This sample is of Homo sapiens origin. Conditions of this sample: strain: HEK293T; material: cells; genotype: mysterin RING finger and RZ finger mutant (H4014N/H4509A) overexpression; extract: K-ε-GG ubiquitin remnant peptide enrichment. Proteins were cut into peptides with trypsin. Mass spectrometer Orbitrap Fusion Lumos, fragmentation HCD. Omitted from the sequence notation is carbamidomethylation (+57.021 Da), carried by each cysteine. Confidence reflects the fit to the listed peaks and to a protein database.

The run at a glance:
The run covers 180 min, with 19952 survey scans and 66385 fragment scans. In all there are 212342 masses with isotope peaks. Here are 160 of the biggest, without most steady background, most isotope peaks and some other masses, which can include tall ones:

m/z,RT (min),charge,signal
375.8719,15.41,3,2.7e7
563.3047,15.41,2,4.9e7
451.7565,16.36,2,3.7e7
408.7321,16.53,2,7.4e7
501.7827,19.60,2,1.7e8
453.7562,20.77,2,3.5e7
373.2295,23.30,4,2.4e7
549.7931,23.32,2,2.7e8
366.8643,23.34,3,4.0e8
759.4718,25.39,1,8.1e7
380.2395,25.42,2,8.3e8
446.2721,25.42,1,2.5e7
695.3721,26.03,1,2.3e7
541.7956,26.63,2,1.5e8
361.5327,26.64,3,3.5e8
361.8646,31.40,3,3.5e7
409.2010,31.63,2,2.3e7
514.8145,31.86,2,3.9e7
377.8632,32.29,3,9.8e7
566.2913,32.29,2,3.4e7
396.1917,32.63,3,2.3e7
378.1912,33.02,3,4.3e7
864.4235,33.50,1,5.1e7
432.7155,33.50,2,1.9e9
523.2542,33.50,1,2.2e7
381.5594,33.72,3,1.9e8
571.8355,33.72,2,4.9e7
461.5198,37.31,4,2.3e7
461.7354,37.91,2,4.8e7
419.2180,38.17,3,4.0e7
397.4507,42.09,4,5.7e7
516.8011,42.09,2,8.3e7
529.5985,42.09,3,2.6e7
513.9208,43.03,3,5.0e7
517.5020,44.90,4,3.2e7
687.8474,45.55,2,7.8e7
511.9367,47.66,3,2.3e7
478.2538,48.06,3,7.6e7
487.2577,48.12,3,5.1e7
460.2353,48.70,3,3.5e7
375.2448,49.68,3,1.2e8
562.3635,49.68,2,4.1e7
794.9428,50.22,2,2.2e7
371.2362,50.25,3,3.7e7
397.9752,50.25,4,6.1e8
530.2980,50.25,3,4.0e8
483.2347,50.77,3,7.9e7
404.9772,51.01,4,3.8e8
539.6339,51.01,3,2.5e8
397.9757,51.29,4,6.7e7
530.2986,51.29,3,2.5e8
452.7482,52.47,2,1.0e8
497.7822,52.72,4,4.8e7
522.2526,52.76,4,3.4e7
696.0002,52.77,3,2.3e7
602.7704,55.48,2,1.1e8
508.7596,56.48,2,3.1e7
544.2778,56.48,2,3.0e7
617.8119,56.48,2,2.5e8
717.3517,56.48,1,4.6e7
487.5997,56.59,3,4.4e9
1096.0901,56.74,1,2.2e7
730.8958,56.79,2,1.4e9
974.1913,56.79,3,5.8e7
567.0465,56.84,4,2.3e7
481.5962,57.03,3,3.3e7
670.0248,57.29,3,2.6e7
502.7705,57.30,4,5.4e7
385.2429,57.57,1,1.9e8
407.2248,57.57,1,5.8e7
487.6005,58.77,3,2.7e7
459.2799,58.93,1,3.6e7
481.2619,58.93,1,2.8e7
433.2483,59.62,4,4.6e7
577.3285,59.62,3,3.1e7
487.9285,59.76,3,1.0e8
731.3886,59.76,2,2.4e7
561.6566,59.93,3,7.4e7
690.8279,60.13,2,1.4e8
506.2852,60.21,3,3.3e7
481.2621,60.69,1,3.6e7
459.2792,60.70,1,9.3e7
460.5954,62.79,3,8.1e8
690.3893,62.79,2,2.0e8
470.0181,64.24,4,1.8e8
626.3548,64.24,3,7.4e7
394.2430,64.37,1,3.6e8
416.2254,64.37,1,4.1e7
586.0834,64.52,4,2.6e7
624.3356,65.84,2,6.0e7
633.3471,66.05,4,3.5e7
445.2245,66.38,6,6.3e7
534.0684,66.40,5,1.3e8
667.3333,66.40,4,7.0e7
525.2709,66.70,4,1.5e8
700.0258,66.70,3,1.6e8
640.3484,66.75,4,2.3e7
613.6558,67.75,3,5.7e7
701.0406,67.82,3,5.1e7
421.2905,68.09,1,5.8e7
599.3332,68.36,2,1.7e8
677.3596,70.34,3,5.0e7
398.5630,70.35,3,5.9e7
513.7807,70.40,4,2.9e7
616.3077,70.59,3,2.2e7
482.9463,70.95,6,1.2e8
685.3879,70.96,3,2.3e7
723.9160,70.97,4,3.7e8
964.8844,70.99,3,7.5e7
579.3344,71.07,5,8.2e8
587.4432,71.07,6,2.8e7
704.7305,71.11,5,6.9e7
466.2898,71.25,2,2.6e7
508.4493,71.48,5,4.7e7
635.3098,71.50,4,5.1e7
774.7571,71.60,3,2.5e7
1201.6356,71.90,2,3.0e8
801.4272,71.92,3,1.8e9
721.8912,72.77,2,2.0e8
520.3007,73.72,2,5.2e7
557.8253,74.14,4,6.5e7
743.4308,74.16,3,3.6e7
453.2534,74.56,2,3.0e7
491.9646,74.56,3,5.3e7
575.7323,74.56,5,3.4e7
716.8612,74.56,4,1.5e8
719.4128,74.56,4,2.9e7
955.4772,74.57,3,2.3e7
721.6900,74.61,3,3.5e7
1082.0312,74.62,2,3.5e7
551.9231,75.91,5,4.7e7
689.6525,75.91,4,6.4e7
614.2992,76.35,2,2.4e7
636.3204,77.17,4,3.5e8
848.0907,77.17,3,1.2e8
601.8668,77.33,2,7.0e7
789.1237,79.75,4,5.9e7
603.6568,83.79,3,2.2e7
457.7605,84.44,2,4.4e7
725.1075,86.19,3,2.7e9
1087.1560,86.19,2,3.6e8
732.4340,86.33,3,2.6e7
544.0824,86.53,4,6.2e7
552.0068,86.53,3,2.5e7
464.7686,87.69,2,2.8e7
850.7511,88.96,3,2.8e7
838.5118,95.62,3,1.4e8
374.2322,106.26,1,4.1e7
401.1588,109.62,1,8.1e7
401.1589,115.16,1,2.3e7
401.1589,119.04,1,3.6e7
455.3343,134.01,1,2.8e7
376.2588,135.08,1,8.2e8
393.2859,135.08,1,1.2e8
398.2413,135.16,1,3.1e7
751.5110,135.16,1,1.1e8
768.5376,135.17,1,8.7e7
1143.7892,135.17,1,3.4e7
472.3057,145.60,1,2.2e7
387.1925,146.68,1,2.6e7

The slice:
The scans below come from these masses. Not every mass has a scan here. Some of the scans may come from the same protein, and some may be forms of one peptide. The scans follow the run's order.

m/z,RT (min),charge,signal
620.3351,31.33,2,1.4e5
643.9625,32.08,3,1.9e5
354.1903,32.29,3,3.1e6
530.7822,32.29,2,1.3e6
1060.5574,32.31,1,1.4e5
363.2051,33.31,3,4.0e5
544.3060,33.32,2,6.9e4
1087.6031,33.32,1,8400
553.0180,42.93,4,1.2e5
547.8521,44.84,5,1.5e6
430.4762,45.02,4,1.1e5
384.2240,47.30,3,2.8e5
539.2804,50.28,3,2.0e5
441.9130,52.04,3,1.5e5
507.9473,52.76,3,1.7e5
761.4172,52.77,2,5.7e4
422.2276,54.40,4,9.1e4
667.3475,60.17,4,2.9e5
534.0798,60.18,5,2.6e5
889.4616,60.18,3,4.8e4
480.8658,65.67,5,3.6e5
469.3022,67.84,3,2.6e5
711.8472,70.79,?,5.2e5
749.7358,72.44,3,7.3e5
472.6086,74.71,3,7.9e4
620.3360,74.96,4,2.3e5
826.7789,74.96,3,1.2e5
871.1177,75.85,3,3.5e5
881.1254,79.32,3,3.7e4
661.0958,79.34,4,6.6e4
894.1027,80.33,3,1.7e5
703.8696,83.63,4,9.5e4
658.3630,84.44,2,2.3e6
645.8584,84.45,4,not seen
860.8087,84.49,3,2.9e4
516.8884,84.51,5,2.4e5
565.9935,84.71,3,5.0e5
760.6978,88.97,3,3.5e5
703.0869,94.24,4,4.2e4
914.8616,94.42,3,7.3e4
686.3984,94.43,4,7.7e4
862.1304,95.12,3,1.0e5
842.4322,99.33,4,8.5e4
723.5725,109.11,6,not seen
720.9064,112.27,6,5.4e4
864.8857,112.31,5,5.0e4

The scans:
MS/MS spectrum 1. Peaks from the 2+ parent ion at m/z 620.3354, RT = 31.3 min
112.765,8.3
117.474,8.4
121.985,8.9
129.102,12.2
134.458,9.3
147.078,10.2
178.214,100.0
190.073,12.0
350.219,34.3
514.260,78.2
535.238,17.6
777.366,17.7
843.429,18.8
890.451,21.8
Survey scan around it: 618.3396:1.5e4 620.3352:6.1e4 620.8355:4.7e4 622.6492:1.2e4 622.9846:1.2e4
Peak annotations: y5 = 535.238; y6 = 777.366; y7 = 890.451; y8^2+ = 514.260; b3 = 350.219; y1-H2O = 129.102
Shortlist:
1. LVHIK(+114.04)GNCGK (prob. 90%)

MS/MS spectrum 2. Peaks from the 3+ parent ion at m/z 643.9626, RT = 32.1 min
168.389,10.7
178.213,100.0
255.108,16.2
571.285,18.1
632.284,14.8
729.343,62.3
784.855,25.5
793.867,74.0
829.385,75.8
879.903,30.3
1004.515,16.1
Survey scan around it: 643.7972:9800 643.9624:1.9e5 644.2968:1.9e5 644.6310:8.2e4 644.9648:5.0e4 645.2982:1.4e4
Peak annotations: y8^2+ = 571.285; y11^2+ = 729.343; y12^2+ = 793.867; y13^2+ = 829.385; y14^2+ = 879.903; y12-H2O^2+ = 784.855; b3-H2O = 255.108
Shortlist:
1. GNTAEGCVHETQEK(+114.04)QK (prob. 55%)
2. GNTAEGCVHETQEKQK(+114.04) (prob. 35%)
Same sequence; the site is what is uncertain.

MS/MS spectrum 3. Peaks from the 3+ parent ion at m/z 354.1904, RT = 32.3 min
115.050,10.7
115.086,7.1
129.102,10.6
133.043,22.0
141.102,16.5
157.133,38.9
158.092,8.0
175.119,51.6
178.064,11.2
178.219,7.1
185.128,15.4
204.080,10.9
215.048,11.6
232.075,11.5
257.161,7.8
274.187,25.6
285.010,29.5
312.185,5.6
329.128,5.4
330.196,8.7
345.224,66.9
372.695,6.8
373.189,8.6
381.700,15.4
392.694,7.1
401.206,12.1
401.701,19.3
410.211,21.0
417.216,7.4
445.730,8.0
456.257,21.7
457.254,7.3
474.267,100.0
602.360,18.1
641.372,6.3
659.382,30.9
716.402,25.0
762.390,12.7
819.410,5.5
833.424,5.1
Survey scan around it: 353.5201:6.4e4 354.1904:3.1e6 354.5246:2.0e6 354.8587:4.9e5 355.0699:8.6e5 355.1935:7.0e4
Peak annotations: y1 = 175.119; y2 = 274.187; y3 = 345.224; y4 = 474.267; y5 = 716.402; b2 = 185.128; y1-NH3 = 158.092; y2-NH3 = 257.161; y4-H2O = 456.257; a2 = 157.133; internal-AC-CO = 204.080; internal-AC = 232.075; Imm-C(cam) = 133.043
Shortlist:
1. LACK(+114.04)EAVR (prob. 99%)

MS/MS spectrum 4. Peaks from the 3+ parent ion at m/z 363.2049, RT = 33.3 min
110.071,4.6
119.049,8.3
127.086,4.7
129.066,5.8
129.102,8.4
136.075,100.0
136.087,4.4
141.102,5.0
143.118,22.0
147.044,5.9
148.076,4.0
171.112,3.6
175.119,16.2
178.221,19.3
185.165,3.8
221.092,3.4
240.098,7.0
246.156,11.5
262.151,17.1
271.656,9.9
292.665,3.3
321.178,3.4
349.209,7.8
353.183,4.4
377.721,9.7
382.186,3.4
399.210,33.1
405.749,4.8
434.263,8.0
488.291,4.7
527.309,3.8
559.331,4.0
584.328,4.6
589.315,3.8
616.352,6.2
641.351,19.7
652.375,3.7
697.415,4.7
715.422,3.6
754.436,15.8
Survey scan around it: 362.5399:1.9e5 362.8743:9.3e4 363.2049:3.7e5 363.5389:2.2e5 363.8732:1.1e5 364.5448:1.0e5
Peak annotations: y1 = 175.119; y2 = 262.151; y3 = 399.210; y4 = 641.351; y4^2+ = 321.178; y5 = 754.436; y5^2+ = 377.721; y6^2+ = 434.263; b2 = 221.092; y3-NH3 = 382.186; internal-GL-CO = 143.118; internal-GL = 171.112; Imm-H = 110.071; Imm-Y = 136.075
Shortlist:
1. YGLLK(+114.04)HSR (prob. 99%)

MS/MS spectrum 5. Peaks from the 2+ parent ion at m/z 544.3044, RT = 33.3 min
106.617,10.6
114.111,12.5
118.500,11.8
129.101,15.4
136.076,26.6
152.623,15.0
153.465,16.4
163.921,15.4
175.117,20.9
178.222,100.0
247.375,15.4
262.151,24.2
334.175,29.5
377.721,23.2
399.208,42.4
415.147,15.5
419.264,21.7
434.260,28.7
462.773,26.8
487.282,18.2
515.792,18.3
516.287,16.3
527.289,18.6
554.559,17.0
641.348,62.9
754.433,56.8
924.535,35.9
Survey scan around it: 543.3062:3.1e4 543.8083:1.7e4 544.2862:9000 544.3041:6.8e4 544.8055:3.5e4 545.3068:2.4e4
The same neutral mass as scan 4, at another charge and at about the same time. Recurring here: scan 4's y1, y2, y3, y4, y5, y5^2+ and y6^2+.
Peak annotations: y1 = 175.117; y2 = 262.151; y3 = 399.208; y4 = 641.348; y5 = 754.433; y5^2+ = 377.721; y6^2+ = 434.260; y7 = 924.535; y7^2+ = 462.773; b3 = 334.175; Imm-Y = 136.076
Shortlist:
1. YGLLK(+114.04)HSR (prob. 99%)

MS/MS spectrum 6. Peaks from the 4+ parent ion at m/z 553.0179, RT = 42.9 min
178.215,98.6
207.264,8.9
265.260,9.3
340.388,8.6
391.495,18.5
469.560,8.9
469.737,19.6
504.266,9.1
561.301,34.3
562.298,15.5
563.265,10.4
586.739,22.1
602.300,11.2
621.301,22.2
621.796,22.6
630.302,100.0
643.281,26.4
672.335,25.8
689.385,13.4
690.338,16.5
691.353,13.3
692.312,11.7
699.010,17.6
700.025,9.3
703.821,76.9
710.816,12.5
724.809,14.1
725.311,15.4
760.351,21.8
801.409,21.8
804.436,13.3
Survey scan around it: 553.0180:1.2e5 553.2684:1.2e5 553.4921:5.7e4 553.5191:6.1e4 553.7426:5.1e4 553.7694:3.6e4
Peak annotations: y4 = 561.301; y5 = 690.338; b7 = 801.409; b8^2+ = 469.737; b11^2+ = 630.302; b12^2+ = 703.821; y5-H2O = 672.335; b11-H2O^2+ = 621.301; b11-NH3^2+ = 621.796
Shortlist:
1. RGQTCVVHYTGM(+15.99)LEDGK(+114.04)K (prob. 80%)
2. RGQTCVVHYTGM(+15.99)LEDGKK(+114.04) (prob. 5%)
Same sequence; the site is what is uncertain.

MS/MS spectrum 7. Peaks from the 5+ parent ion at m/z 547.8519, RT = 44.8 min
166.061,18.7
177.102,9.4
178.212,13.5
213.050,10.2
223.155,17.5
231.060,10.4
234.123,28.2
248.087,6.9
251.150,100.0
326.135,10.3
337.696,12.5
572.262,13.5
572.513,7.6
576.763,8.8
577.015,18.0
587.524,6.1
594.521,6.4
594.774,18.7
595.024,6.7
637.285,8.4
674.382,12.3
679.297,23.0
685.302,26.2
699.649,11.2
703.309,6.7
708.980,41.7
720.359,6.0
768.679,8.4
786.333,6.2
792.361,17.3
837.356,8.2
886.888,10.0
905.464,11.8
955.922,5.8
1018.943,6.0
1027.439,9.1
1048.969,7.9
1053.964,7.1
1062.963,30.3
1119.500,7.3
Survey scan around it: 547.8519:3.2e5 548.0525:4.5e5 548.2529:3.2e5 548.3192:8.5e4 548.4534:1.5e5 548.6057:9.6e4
Peak annotations: y2 = 248.087; y15^2+ = 786.333; b2 = 251.150; b20^3+ = 768.679; b21^3+ = 792.361; y2-NH3 = 231.060; a2 = 223.155
Shortlist:
1. LHPESK(+114.04)DDKHGSYEDAVHSGALND (prob. 30%)
2. LHPESKDDK(+114.04)HGSYEDAVHSGALND (prob. 30%)
3. none of these (prob. 40%)
Same sequence; the site is what is uncertain.

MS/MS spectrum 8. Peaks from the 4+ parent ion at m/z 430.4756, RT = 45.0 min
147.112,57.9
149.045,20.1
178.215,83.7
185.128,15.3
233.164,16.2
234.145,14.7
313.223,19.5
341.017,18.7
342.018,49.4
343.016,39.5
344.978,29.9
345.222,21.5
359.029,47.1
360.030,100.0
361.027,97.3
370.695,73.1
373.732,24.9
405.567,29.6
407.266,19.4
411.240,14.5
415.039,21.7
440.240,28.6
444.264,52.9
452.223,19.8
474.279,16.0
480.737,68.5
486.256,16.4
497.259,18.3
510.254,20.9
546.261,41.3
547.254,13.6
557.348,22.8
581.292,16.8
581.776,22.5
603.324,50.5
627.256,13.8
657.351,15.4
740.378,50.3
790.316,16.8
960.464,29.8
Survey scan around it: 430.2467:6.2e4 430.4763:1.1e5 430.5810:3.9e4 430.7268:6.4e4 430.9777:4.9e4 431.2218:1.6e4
Peak annotations: y3 = 474.279; y4 = 603.324; y5 = 740.378; y5^2+ = 370.695; y6^2+ = 452.223; y7 = 960.464; y7^2+ = 480.737; y8^2+ = 546.261; y9^2+ = 581.776; b3 = 313.223; b4 = 444.264; b5 = 557.348
Shortlist:
1. KALMLAMGYHEK(+114.04)GR (prob. 99%)

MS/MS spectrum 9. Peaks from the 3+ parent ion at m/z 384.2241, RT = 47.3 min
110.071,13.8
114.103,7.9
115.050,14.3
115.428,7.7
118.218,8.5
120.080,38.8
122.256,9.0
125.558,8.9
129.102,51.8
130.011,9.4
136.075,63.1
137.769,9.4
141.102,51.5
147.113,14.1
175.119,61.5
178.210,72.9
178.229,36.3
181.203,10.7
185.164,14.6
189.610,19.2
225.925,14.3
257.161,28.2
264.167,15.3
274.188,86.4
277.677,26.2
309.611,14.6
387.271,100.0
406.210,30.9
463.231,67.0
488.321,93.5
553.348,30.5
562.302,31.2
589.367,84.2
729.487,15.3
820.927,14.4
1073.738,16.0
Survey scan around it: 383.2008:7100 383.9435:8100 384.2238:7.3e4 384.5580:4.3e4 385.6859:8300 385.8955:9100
Peak annotations: y1 = 175.119; y2 = 274.188; y3 = 387.271; y4 = 488.321; y5 = 589.367; b2 = 406.210; b3 = 463.231; b4 = 562.302; y2-NH3 = 257.161; Imm-Y = 136.075
Shortlist:
1. K(+114.04)YGVTTIVR (prob. 50%)
2. K(+114.04)YGVTTLVR (prob. 50%)
I/L variants: identical fragment masses.

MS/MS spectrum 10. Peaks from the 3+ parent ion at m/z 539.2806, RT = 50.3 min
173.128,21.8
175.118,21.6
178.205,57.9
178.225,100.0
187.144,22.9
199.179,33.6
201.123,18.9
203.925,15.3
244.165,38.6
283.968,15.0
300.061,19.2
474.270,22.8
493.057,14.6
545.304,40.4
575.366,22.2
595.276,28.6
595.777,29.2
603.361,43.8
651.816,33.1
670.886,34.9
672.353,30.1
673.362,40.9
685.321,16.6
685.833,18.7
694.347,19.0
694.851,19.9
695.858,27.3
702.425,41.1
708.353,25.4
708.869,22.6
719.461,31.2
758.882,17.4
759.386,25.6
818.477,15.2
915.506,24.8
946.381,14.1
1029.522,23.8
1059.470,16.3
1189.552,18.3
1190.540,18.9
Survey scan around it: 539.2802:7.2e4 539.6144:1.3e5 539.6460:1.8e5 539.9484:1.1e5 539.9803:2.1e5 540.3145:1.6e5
Peak annotations: y2 = 244.165; y6 = 672.353; y8 = 1029.522; y9 = 1189.552; y9^2+ = 595.276; y10^2+ = 651.816; y11^2+ = 708.353; y12^2+ = 758.882; b2 = 201.123; a2 = 173.128; y9^2+ 13C = 595.777; y12^2+ 13C = 759.386
Shortlist:
1. VTILCDK(+114.04)FSGHPK (prob. 99%)

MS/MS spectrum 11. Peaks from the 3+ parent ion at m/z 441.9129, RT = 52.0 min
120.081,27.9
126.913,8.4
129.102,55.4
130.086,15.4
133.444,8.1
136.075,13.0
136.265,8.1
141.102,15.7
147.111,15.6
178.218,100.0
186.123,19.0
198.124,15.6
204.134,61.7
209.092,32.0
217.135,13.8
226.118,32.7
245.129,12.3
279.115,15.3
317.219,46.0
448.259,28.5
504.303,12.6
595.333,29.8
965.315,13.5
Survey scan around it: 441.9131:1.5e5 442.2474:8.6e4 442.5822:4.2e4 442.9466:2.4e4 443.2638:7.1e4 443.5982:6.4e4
Peak annotations: y1 = 147.111; y2 = 204.134; y3 = 317.219; y4 = 448.259; y5 = 595.333; y1-H2O = 129.102; y1-NH3 = 130.086; y2-H2O = 186.123; b2-NH3 = 226.118; internal-PF-CO = 217.135; internal-PF = 245.129; internal-FM = 279.115; Imm-F = 120.081
Shortlist:
1. NKPFK(+114.04)FMLGK (prob. 95%)

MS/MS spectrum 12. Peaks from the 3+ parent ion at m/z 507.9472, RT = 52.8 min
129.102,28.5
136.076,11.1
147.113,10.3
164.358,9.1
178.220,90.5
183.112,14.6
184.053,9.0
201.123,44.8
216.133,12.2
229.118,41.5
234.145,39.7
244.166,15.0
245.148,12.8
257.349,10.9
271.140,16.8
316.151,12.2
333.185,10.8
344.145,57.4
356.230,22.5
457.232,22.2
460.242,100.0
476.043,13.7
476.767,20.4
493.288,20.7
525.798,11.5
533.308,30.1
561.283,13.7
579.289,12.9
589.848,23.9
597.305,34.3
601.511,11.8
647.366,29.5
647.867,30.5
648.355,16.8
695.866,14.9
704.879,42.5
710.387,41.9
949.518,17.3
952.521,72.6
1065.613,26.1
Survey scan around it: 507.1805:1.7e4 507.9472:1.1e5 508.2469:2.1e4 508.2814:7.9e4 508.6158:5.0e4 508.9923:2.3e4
Peak annotations: y1 = 147.113; y2 = 234.145; y4 = 460.242; y5 = 597.305; y6 = 710.387; y7 = 952.521; y7^2+ = 476.767; y8 = 1065.613; y8^2+ = 533.308; y9^2+ = 589.848; y10^2+ = 647.366; y11^2+ = 704.879; b2 = 229.118; b3 = 344.145; b4 = 457.232; y1-H2O = 129.102; y2-H2O = 216.133; y5-H2O = 579.289; y11-H2O^2+ = 695.866; a2 = 201.123; a3 = 316.151; internal-IK(+114.04) = 356.230; internal-K(+114.04)LH = 493.288; y10^2+ 13C = 647.867
Shortlist:
1. IDDLIK(+114.04)LHPESK (prob. 99%)

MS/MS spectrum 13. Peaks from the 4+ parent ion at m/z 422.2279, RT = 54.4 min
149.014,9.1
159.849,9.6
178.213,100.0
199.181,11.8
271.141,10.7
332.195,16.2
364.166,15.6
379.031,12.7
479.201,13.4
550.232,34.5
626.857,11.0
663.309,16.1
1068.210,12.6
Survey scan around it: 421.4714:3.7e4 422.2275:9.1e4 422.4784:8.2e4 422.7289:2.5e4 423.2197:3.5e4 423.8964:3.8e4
Peak annotations: y3 = 364.166; y4 = 479.201; y5 = 550.232; y6 = 663.309
Shortlist:
1. DK(+114.04)PLKDVIIADCGK (prob. 45%)
2. DKPLK(+114.04)DVIIADCGK (prob. 45%)
Same sequence; the site is what is uncertain.

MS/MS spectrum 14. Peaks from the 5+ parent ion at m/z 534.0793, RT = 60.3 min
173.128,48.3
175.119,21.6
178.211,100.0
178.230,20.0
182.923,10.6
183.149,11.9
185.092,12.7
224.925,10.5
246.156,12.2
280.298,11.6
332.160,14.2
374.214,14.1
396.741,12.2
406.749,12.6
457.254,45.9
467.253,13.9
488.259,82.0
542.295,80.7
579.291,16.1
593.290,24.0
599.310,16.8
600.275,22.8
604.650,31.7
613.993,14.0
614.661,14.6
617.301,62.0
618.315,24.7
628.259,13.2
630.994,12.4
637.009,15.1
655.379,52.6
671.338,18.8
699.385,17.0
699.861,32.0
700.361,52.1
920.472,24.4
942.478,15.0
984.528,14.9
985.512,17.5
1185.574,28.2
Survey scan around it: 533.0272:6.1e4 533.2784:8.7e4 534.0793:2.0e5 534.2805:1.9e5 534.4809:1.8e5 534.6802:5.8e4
Peak annotations: y1 = 175.119; y2 = 246.156; y3 = 374.214; y4 = 488.259; y5 = 617.301; y16^3+ = 671.338; b5 = 542.295; b6 = 655.379; b15^2+ = 920.472; b15^3+ = 613.993; y5-NH3 = 600.275; internal-PFS = 332.160
Shortlist:
1. KPTSQIPETK(+114.04)HPFSFPLENQAR (prob. 90%)

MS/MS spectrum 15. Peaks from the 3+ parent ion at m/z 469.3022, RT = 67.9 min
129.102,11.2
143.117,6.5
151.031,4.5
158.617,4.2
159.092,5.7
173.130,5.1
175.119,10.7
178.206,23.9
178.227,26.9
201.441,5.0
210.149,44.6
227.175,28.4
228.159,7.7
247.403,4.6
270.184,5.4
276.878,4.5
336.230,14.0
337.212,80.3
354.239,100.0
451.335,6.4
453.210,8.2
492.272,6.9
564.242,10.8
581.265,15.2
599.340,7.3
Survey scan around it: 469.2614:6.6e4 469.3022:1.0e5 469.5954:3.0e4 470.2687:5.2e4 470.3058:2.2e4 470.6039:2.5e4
Peak annotations: no assignments
Shortlist: unassigned

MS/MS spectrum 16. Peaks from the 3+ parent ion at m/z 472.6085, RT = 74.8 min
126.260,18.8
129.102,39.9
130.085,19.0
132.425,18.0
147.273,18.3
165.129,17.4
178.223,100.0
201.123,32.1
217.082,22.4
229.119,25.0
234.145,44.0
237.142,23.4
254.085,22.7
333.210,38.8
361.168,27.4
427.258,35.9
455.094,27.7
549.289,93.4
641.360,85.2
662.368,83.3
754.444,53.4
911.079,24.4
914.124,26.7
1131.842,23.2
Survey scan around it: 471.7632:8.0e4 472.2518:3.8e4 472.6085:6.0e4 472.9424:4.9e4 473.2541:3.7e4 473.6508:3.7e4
Peak annotations: y2 = 234.145; y3 = 333.210; y5 = 549.289; y6 = 662.368; b3 = 427.258; b5 = 641.360; b6 = 754.444; y1-H2O = 129.102; y1-NH3 = 130.085; internal-LS = 201.123; internal-SE = 217.082; internal-DI = 229.119
Shortlist:
1. K(+114.04)ALVDILSEVSK (prob. 99%)

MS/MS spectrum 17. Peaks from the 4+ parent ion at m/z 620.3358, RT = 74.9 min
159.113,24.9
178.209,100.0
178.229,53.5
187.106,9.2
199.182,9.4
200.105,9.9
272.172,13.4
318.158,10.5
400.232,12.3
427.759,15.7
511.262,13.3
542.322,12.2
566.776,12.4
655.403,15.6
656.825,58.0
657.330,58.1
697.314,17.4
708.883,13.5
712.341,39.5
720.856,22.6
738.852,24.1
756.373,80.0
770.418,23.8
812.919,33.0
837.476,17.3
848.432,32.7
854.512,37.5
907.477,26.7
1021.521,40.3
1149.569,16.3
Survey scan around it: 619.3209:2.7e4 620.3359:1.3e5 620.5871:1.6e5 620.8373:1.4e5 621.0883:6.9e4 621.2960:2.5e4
Peak annotations: y2 = 272.172; y3 = 400.232; y5 = 657.330; y6 = 770.418; y7 = 907.477; y8 = 1021.521; y8^2+ = 511.262; y9 = 1149.569; y10^2+ = 656.825; y11^2+ = 720.856; y12^2+ = 756.373; y13^2+ = 812.919; y14^2+ = 848.432; b2 = 187.106; b4 = 542.322; b7 = 854.512; b7^2+ = 427.759; y9-NH3^2+ = 566.776; y11-NH3^2+ = 712.341; b7-NH3 = 837.476; a2 = 159.113; internal-QA = 200.105
Shortlist:
1. SVK(+114.04)LLQALAQYQNHLQEQPR (prob. 99%)

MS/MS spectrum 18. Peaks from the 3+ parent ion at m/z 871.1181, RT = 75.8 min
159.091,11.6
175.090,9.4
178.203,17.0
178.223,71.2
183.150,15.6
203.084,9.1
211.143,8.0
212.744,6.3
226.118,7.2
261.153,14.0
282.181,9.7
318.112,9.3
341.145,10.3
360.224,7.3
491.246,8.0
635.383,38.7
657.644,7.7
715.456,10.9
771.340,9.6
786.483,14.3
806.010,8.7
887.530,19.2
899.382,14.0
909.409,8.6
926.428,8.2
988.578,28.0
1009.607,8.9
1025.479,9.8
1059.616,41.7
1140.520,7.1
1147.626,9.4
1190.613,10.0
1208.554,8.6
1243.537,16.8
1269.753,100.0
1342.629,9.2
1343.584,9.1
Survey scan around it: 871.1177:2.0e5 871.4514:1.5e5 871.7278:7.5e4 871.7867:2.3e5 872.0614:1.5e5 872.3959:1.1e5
Peak annotations: y2 = 261.153; y3 = 360.224; y5 = 715.456; y6 = 786.483; y7 = 887.530; y8 = 988.578; y9 = 1059.616; y11 = 1269.753; y11^2+ = 635.383; y20^2+ = 1147.626; b2 = 203.084; b3 = 318.112; b7 = 771.340; b8 = 899.382; b11 = 1243.537; a2 = 175.090; internal-PI-CO = 183.150; internal-PI = 211.143; internal-PQ = 226.118; internal-PIA = 282.181; internal-DPQ = 341.145
Shortlist:
1. AMDPQDLQNTEVPIATTAK(+114.04)LVNK (prob. 99%)

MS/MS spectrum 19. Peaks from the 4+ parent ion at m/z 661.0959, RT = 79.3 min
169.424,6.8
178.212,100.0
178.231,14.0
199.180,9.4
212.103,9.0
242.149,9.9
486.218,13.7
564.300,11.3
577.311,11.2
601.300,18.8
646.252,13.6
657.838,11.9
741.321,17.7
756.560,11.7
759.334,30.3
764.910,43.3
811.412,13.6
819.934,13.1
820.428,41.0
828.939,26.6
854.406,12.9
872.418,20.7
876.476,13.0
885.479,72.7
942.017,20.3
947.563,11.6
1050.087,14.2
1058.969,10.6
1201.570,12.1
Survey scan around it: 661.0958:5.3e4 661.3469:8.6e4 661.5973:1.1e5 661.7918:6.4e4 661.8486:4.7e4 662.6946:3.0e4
Peak annotations: y5 = 564.300; y10^2+ = 601.300; y11^2+ = 657.838; y13^2+ = 764.910; y14^2+ = 828.939; y15^2+ = 885.479; y16^2+ = 942.017; b2 = 242.149; b4 = 486.218; b5 = 646.252; b6 = 759.334; b7 = 872.418; y14-H2O^2+ = 819.934; y14-NH3^2+ = 820.428; y15-H2O^2+ = 876.476; b6-H2O = 741.321; b7-H2O = 854.406
Shortlist:
1. QLEDCLILQTLLHSK(+114.04)GNTQTSK (prob. 85%)
2. none of these (prob. 15%)

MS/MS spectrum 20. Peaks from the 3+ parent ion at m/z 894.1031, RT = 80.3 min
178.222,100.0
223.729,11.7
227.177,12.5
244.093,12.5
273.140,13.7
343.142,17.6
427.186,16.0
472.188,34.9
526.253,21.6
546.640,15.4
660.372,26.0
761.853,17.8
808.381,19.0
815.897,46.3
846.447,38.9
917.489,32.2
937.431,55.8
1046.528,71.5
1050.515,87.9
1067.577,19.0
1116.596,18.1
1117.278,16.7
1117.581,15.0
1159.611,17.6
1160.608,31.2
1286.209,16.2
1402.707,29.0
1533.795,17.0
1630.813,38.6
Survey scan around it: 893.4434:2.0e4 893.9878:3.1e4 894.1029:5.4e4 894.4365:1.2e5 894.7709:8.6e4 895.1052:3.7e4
Peak annotations: y5 = 660.372; y6 = 846.447; y7 = 917.489; y8 = 1046.528; y9 = 1159.611; y11 = 1402.707; y13 = 1630.813; y13^2+ = 815.897; b5 = 526.253; b8 = 808.381; b9 = 937.431; b10 = 1050.515; internal-NE = 244.093; internal-PMN = 343.142; internal-PAEE = 427.186; internal-PMNE = 472.188
Shortlist:
1. VPAEEPANELPMNEIEAWK(+114.04)AAEK (prob. 90%)

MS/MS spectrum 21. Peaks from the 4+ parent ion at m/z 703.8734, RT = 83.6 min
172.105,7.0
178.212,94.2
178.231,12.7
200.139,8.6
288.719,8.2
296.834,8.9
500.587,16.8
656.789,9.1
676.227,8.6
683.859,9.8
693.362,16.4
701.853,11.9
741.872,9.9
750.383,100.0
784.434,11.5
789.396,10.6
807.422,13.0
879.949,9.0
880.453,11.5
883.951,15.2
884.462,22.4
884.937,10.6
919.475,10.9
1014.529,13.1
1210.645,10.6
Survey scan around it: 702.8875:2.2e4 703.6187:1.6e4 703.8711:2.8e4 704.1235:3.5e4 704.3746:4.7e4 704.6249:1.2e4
Peak annotations: y3^2+ = 172.105; y7 = 784.434; y13^2+ = 701.853; y14^2+ = 750.383; y14^3+ = 500.587; y17^2+ = 883.951; y18^2+ = 919.475; y14-NH3^2+ = 741.872
Shortlist:
1. VPFLEFK(+114.04)APGIPSGMETLKDTPAPR (prob. 90%)

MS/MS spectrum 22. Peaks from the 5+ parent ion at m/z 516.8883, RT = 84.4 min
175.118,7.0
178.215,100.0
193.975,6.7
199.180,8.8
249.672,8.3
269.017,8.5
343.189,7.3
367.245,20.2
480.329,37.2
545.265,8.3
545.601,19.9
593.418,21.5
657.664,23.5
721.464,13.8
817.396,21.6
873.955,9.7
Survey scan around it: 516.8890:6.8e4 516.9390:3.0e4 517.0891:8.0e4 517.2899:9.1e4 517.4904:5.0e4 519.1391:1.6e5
Peak annotations: y13^2+ = 817.396; y13^3+ = 545.265; b3 = 367.245; b4 = 480.329; b5 = 593.418; b6 = 721.464; b3-H2O^2+ = 175.118
Shortlist:
1. RPLILQLIFSKTEHAEFLHCK (prob. 90%)

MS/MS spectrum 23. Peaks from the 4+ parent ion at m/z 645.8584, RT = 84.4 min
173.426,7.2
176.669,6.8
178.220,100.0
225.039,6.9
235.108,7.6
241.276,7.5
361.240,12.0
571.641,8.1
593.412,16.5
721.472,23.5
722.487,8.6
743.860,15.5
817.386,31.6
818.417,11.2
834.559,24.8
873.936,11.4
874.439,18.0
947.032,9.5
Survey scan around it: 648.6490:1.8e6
Same neutral mass as scan 22, in a different charge state and at about the same time. The peaks in common include scan 22's b5, b6 and y13^2+.
Peak annotations: y12^2+ = 743.860; y13^2+ = 817.386; y14^2+ = 873.936; b5 = 593.412; b6 = 721.472; b6^2+ = 361.240; b7 = 834.559; internal-FS = 235.108; y14^2+ 13C = 874.439
Shortlist:
1. RPLILQLIFSKTEHAEFLHCK (prob. 90%)

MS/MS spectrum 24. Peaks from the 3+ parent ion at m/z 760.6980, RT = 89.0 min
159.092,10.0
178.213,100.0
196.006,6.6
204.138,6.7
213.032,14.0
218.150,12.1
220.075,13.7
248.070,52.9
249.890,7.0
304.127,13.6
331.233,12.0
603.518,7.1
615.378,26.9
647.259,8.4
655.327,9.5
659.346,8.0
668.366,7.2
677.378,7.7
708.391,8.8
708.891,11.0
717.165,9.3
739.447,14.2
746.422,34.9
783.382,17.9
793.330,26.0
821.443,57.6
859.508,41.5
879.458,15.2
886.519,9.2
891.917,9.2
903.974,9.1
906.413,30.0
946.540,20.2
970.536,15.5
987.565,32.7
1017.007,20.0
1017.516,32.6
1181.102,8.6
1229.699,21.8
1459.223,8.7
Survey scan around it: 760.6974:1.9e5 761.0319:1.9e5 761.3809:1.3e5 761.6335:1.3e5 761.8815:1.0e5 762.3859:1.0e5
Peak annotations: y2 = 218.150; y3 = 331.233; y6 = 615.378; y7 = 746.422; y8 = 859.508; y9 = 987.565; y10 = 1229.699; y11^2+ = 708.391; y13^2+ = 821.443; y16^2+ = 1017.007; b2 = 248.070; b9^2+ = 647.259; y9-NH3 = 970.536; a2 = 220.075; internal-PEWK(+114.04)Q = 783.382; Imm-W = 159.092; y11^2+ 13C = 708.891; y16^2+ 13C = 1017.516
Shortlist:
1. SCFEDPEWK(+114.04)QLMGQVLAK (prob. 99%)

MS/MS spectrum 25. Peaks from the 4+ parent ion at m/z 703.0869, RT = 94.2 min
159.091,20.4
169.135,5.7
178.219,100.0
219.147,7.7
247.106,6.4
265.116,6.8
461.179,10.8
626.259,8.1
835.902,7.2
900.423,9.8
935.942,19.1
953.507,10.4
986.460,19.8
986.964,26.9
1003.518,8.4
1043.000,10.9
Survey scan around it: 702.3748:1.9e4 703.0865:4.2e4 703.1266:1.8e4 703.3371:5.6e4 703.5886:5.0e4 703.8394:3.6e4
Peak annotations: y13^2+ = 835.902; y14^2+ = 900.423; y15^2+ = 935.942; y16^2+ = 986.460; y17^2+ = 1043.000; b4 = 626.259; b3-H2O = 461.179; a2 = 265.116; Imm-W = 159.091; y16^2+ 13C = 986.964
Shortlist:
1. EYWFVLTAESLSWYKDEEEKEK (prob. 90%)

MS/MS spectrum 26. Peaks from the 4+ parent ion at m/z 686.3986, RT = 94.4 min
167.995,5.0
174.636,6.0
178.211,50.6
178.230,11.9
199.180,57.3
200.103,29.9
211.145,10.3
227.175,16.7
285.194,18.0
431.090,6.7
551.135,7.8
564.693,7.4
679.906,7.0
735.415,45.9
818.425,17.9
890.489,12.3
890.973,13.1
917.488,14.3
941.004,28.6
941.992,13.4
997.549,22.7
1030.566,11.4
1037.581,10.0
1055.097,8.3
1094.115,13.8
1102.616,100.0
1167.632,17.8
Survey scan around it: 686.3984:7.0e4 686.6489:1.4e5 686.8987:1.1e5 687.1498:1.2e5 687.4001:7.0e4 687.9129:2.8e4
Peak annotations: y7 = 818.425; y8 = 917.488; y9 = 1030.566; y10 = 1167.632; y14^2+ = 890.489; y15^2+ = 941.004; y16^2+ = 997.549; y18^2+ = 1102.616; y18^3+ = 735.415; b2 = 227.175; a2 = 199.180; internal-GAA = 200.103; internal-LP = 211.145
Shortlist:
1. LLGAALPLLTK(+114.04)EQLHLVMQGDVIR (prob. 90%)

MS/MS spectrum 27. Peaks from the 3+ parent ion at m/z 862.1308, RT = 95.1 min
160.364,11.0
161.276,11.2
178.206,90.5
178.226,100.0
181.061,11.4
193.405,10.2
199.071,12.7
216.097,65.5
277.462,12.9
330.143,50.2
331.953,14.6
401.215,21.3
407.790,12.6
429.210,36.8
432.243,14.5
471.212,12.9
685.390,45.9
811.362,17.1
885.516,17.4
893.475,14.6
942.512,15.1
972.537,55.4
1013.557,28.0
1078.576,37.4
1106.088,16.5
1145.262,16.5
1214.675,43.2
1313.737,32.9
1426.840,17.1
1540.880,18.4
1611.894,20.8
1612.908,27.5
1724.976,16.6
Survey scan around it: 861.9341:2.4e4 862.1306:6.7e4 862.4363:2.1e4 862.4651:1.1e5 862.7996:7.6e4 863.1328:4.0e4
Peak annotations: y4 = 432.243; y7 = 685.390; y9 = 885.516; y10 = 972.537; y11 = 1214.675; y12 = 1313.737; y13 = 1426.840; y14 = 1540.880; y15 = 1611.894; y16 = 1724.976; y21^2+ = 1078.576; b2 = 216.097; b3 = 330.143; b4 = 429.210; b2-NH3 = 199.071; a4 = 401.215; y15 13C = 1612.908
Shortlist:
1. SQNVMAAASIANIVK(+114.04)SSLGPVGLDK (prob. 99%)

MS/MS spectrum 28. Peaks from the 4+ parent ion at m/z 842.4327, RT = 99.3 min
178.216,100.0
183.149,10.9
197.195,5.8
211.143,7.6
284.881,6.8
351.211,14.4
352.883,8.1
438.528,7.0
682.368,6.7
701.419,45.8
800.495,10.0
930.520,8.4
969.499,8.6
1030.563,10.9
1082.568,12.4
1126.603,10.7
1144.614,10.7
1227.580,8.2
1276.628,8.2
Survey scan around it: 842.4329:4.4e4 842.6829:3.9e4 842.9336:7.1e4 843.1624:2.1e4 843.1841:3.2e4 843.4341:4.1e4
Peak annotations: y7 = 701.419; y7^2+ = 351.211; y8 = 800.495; y10 = 1030.563; y11 = 1144.614; b2 = 211.143; b6 = 682.368; b8 = 969.499; b9 = 1082.568; y11-H2O = 1126.603; a2 = 183.149
Shortlist:
1. LPPTLCTWLK(+114.04)AMDPQDLQNTEVPIATTAK (prob. 90%)

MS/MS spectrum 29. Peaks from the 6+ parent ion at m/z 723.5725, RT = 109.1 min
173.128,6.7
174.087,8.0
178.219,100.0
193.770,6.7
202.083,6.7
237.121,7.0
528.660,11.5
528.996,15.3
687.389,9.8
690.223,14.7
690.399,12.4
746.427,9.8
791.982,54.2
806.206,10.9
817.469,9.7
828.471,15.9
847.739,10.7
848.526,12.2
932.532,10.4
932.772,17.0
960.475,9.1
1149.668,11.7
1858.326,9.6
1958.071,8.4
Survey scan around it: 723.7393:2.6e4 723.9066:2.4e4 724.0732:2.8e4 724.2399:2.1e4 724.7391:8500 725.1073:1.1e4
Peak annotations: y14^2+ = 791.982; y15^2+ = 848.526; b2 = 202.083; a2 = 174.087
Shortlist:
1. NSPLTVPM(+15.99)FLSLFSRHPVLCQSLLPILVQHITGPVRPR (prob. 60%)
2. none of these (prob. 40%)

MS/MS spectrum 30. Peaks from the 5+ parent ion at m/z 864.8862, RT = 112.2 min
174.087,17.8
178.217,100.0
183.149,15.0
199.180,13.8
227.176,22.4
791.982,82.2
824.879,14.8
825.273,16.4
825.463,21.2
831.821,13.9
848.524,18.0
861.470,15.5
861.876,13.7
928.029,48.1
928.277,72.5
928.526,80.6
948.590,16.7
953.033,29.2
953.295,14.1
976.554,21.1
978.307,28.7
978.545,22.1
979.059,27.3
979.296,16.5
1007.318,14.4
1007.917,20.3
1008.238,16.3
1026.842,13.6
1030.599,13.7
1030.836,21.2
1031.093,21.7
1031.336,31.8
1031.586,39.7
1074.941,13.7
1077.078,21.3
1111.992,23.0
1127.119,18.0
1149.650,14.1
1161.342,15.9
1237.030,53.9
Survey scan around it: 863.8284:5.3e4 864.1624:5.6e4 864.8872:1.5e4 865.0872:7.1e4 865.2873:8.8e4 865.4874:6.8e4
Peak annotations: y14^2+ = 791.982; y15^2+ = 848.524; y17^2+ = 948.590; y22^3+ = 831.821; y32^3+ = 1237.030; a2 = 174.087
Shortlist:
1. NSPLTVPMFLSLFSRHPVLCQSLLPILVQHITGPVRPR (prob. 60%)
2. none of these (prob. 40%)

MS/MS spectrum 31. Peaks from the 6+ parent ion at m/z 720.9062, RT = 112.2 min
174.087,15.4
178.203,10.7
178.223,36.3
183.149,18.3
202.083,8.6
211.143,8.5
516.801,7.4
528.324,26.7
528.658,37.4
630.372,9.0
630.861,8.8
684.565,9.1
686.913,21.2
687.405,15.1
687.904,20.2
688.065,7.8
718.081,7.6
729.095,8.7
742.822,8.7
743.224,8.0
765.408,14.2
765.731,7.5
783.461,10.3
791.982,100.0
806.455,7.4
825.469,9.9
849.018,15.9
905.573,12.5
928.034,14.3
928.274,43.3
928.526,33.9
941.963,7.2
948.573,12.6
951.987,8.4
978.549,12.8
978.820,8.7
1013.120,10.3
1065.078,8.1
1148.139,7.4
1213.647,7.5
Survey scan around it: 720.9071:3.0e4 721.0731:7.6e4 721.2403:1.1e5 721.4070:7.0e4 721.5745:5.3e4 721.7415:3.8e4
Peak annotations: y11^2+ = 630.372; y12^2+ = 686.913; y14^2+ = 791.982; y14^3+ = 528.324; b2 = 202.083; a2 = 174.087; y14^3+ 13C = 528.658
Shortlist:
1. NSPLTVPMFLSLFSRHPVLCQSLLPILVQHITGPVRPR (prob. 60%)
2. none of these (prob. 40%)

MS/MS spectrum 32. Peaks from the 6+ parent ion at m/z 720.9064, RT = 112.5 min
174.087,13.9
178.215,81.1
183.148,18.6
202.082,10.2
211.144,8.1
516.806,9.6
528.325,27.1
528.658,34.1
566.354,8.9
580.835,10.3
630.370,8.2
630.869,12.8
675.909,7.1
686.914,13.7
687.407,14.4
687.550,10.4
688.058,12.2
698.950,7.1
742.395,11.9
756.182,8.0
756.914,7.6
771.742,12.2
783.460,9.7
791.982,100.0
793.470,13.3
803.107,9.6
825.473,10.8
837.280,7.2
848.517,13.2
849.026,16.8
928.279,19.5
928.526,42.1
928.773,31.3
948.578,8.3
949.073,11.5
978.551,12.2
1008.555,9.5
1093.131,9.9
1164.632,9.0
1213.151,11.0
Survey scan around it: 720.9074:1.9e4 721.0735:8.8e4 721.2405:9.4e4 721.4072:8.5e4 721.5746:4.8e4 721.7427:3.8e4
Peak annotations: y9^2+ = 516.806; y10^2+ = 580.835; y11^2+ = 630.370; y12^2+ = 686.914; y14^2+ = 791.982; y14^3+ = 528.325; y15^2+ = 848.517; y17^2+ = 948.578; b2 = 202.082; y14-NH3^2+ = 783.460; a2 = 174.087; y14^3+ 13C = 528.658; y15^2+ 13C = 849.026; y17^2+ 13C = 949.073
Shortlist:
1. NSPLTVPMFLSLFSRHPVLCQSLLPILVQHITGPVRPR (prob. 60%)
2. none of these (prob. 40%)

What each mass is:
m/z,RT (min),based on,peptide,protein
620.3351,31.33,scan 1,LVHIK(+114.04)GNCGK,NUB1
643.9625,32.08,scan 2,GNTAEGCVHETQEK(+114.04)QK (site uncertain),MYBBP1A
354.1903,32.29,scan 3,LACK(+114.04)EAVR,TCP1
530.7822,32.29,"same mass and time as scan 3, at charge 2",LACK(+114.04)EAVR,TCP1
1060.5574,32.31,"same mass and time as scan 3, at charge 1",LACK(+114.04)EAVR,TCP1
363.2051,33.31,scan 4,YGLLK(+114.04)HSR,MYBBP1A
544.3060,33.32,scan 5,YGLLK(+114.04)HSR,MYBBP1A
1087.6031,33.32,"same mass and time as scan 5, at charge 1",YGLLK(+114.04)HSR,MYBBP1A
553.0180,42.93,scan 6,RGQTCVVHYTGM(+15.99)LEDGK(+114.04)K (site uncertain),FKBP1A
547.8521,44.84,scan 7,LHPESK(+114.04)DDKHGSYEDAVHSGALND (only a guess),"TCP1, if the peptide is right"
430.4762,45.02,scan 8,KALMLAMGYHEK(+114.04)GR,NUB1
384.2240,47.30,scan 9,K(+114.04)YGVTTIVR (I or L uncertain),PTP4A1 (or a close relative)
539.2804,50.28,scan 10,VTILCDK(+114.04)FSGHPK,PABPN1 (or a close relative)
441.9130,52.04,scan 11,NKPFK(+114.04)FMLGK,FKBP1A (or a close relative)
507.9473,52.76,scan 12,IDDLIK(+114.04)LHPESK,TCP1
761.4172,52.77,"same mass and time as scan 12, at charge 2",IDDLIK(+114.04)LHPESK,TCP1
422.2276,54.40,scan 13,DK(+114.04)PLKDVIIADCGK (site uncertain),PPIB
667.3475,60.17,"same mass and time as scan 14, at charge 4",KPTSQIPETK(+114.04)HPFSFPLENQAR,MYBBP1A
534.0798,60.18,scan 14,KPTSQIPETK(+114.04)HPFSFPLENQAR,MYBBP1A
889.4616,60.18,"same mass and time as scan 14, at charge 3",KPTSQIPETK(+114.04)HPFSFPLENQAR,MYBBP1A
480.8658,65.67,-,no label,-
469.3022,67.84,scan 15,no label,-
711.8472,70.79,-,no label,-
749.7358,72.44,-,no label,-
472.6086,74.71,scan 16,K(+114.04)ALVDILSEVSK,MYBBP1A
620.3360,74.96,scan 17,SVK(+114.04)LLQALAQYQNHLQEQPR,MYBBP1A
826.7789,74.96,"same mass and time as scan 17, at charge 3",SVK(+114.04)LLQALAQYQNHLQEQPR,MYBBP1A
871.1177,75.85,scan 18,AMDPQDLQNTEVPIATTAK(+114.04)LVNK,RAB3GAP2
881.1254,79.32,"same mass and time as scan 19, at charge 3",QLEDCLILQTLLHSK(+114.04)GNTQTSK,RAB3GAP2
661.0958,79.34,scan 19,QLEDCLILQTLLHSK(+114.04)GNTQTSK,RAB3GAP2
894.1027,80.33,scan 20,VPAEEPANELPMNEIEAWK(+114.04)AAEK,PLD3
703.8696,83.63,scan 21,VPFLEFK(+114.04)APGIPSGMETLKDTPAPR,SULT1A1
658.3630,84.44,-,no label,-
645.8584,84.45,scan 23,RPLILQLIFSKTEHAEFLHCK,DNM2
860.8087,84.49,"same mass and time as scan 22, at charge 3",RPLILQLIFSKTEHAEFLHCK,DNM2
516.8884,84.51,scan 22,RPLILQLIFSKTEHAEFLHCK,DNM2
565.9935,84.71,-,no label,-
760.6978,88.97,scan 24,SCFEDPEWK(+114.04)QLMGQVLAK,MYBBP1A
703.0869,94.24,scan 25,EYWFVLTAESLSWYKDEEEKEK,DNM2
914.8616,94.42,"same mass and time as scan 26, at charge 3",LLGAALPLLTK(+114.04)EQLHLVMQGDVIR,MYBBP1A
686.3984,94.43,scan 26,LLGAALPLLTK(+114.04)EQLHLVMQGDVIR,MYBBP1A
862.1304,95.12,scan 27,SQNVMAAASIANIVK(+114.04)SSLGPVGLDK,TCP1
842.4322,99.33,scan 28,LPPTLCTWLK(+114.04)AMDPQDLQNTEVPIATTAK,RAB3GAP2
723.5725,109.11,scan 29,NSPLTVPM(+15.99)FLSLFSRHPVLCQSLLPILVQHITGPVRPR (uncertain),"MYBBP1A, if the peptide is right"
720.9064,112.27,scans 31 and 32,NSPLTVPMFLSLFSRHPVLCQSLLPILVQHITGPVRPR (uncertain),"MYBBP1A, if the peptide is right"
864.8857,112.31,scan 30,NSPLTVPMFLSLFSRHPVLCQSLLPILVQHITGPVRPR (uncertain),"MYBBP1A, if the peptide is right"

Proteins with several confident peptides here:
- Scans 1 and 8: 2 peptides of NEDD8 ultimate buster 1 (NUB1, Q9Y5A7). These scans cover residues 231-244 and 325-334 of its 615 residues.
- Scans 2, 4, 5, 14, 16, 17, 24 and 26: 7 peptides of Myb-binding protein 1A (MYBBP1A, Q9BQG0). These scans cover residues 26-33, 159-190, 308-331, 489-510, 936-951 and 1045-1062 of its 1328 residues. Scans 29, 30, 31 and 32 may belong here too.
- Scans 3, 12 and 27: 3 peptides of T-complex protein 1 subunit alpha (TCP1, P17987). These scans cover residues 19-43, 123-130 and 527-538 of its 556 residues. Scan 7 may belong here too.
- Scans 6 and 11: 2 peptides of Peptidyl-prolyl cis-trans isomerase FKBP1A (FKBP1A, P62942). These scans cover residues 19-36 and 44-53 of its 108 residues. 1 of the peptides could also come from a close relative.
- Scans 18, 19 and 28: 3 peptides of Rab3 GTPase-activating protein non-catalytic subunit (RAB3GAP2, Q9H2M9). These scans cover residues 892-913 and 1331-1363 of its 1393 residues.
- Scans 22, 23 and 25: 2 peptides of Dynamin-2 (DNM2, P50570). These scans cover residues 67-87 and 540-561 of its 870 residues.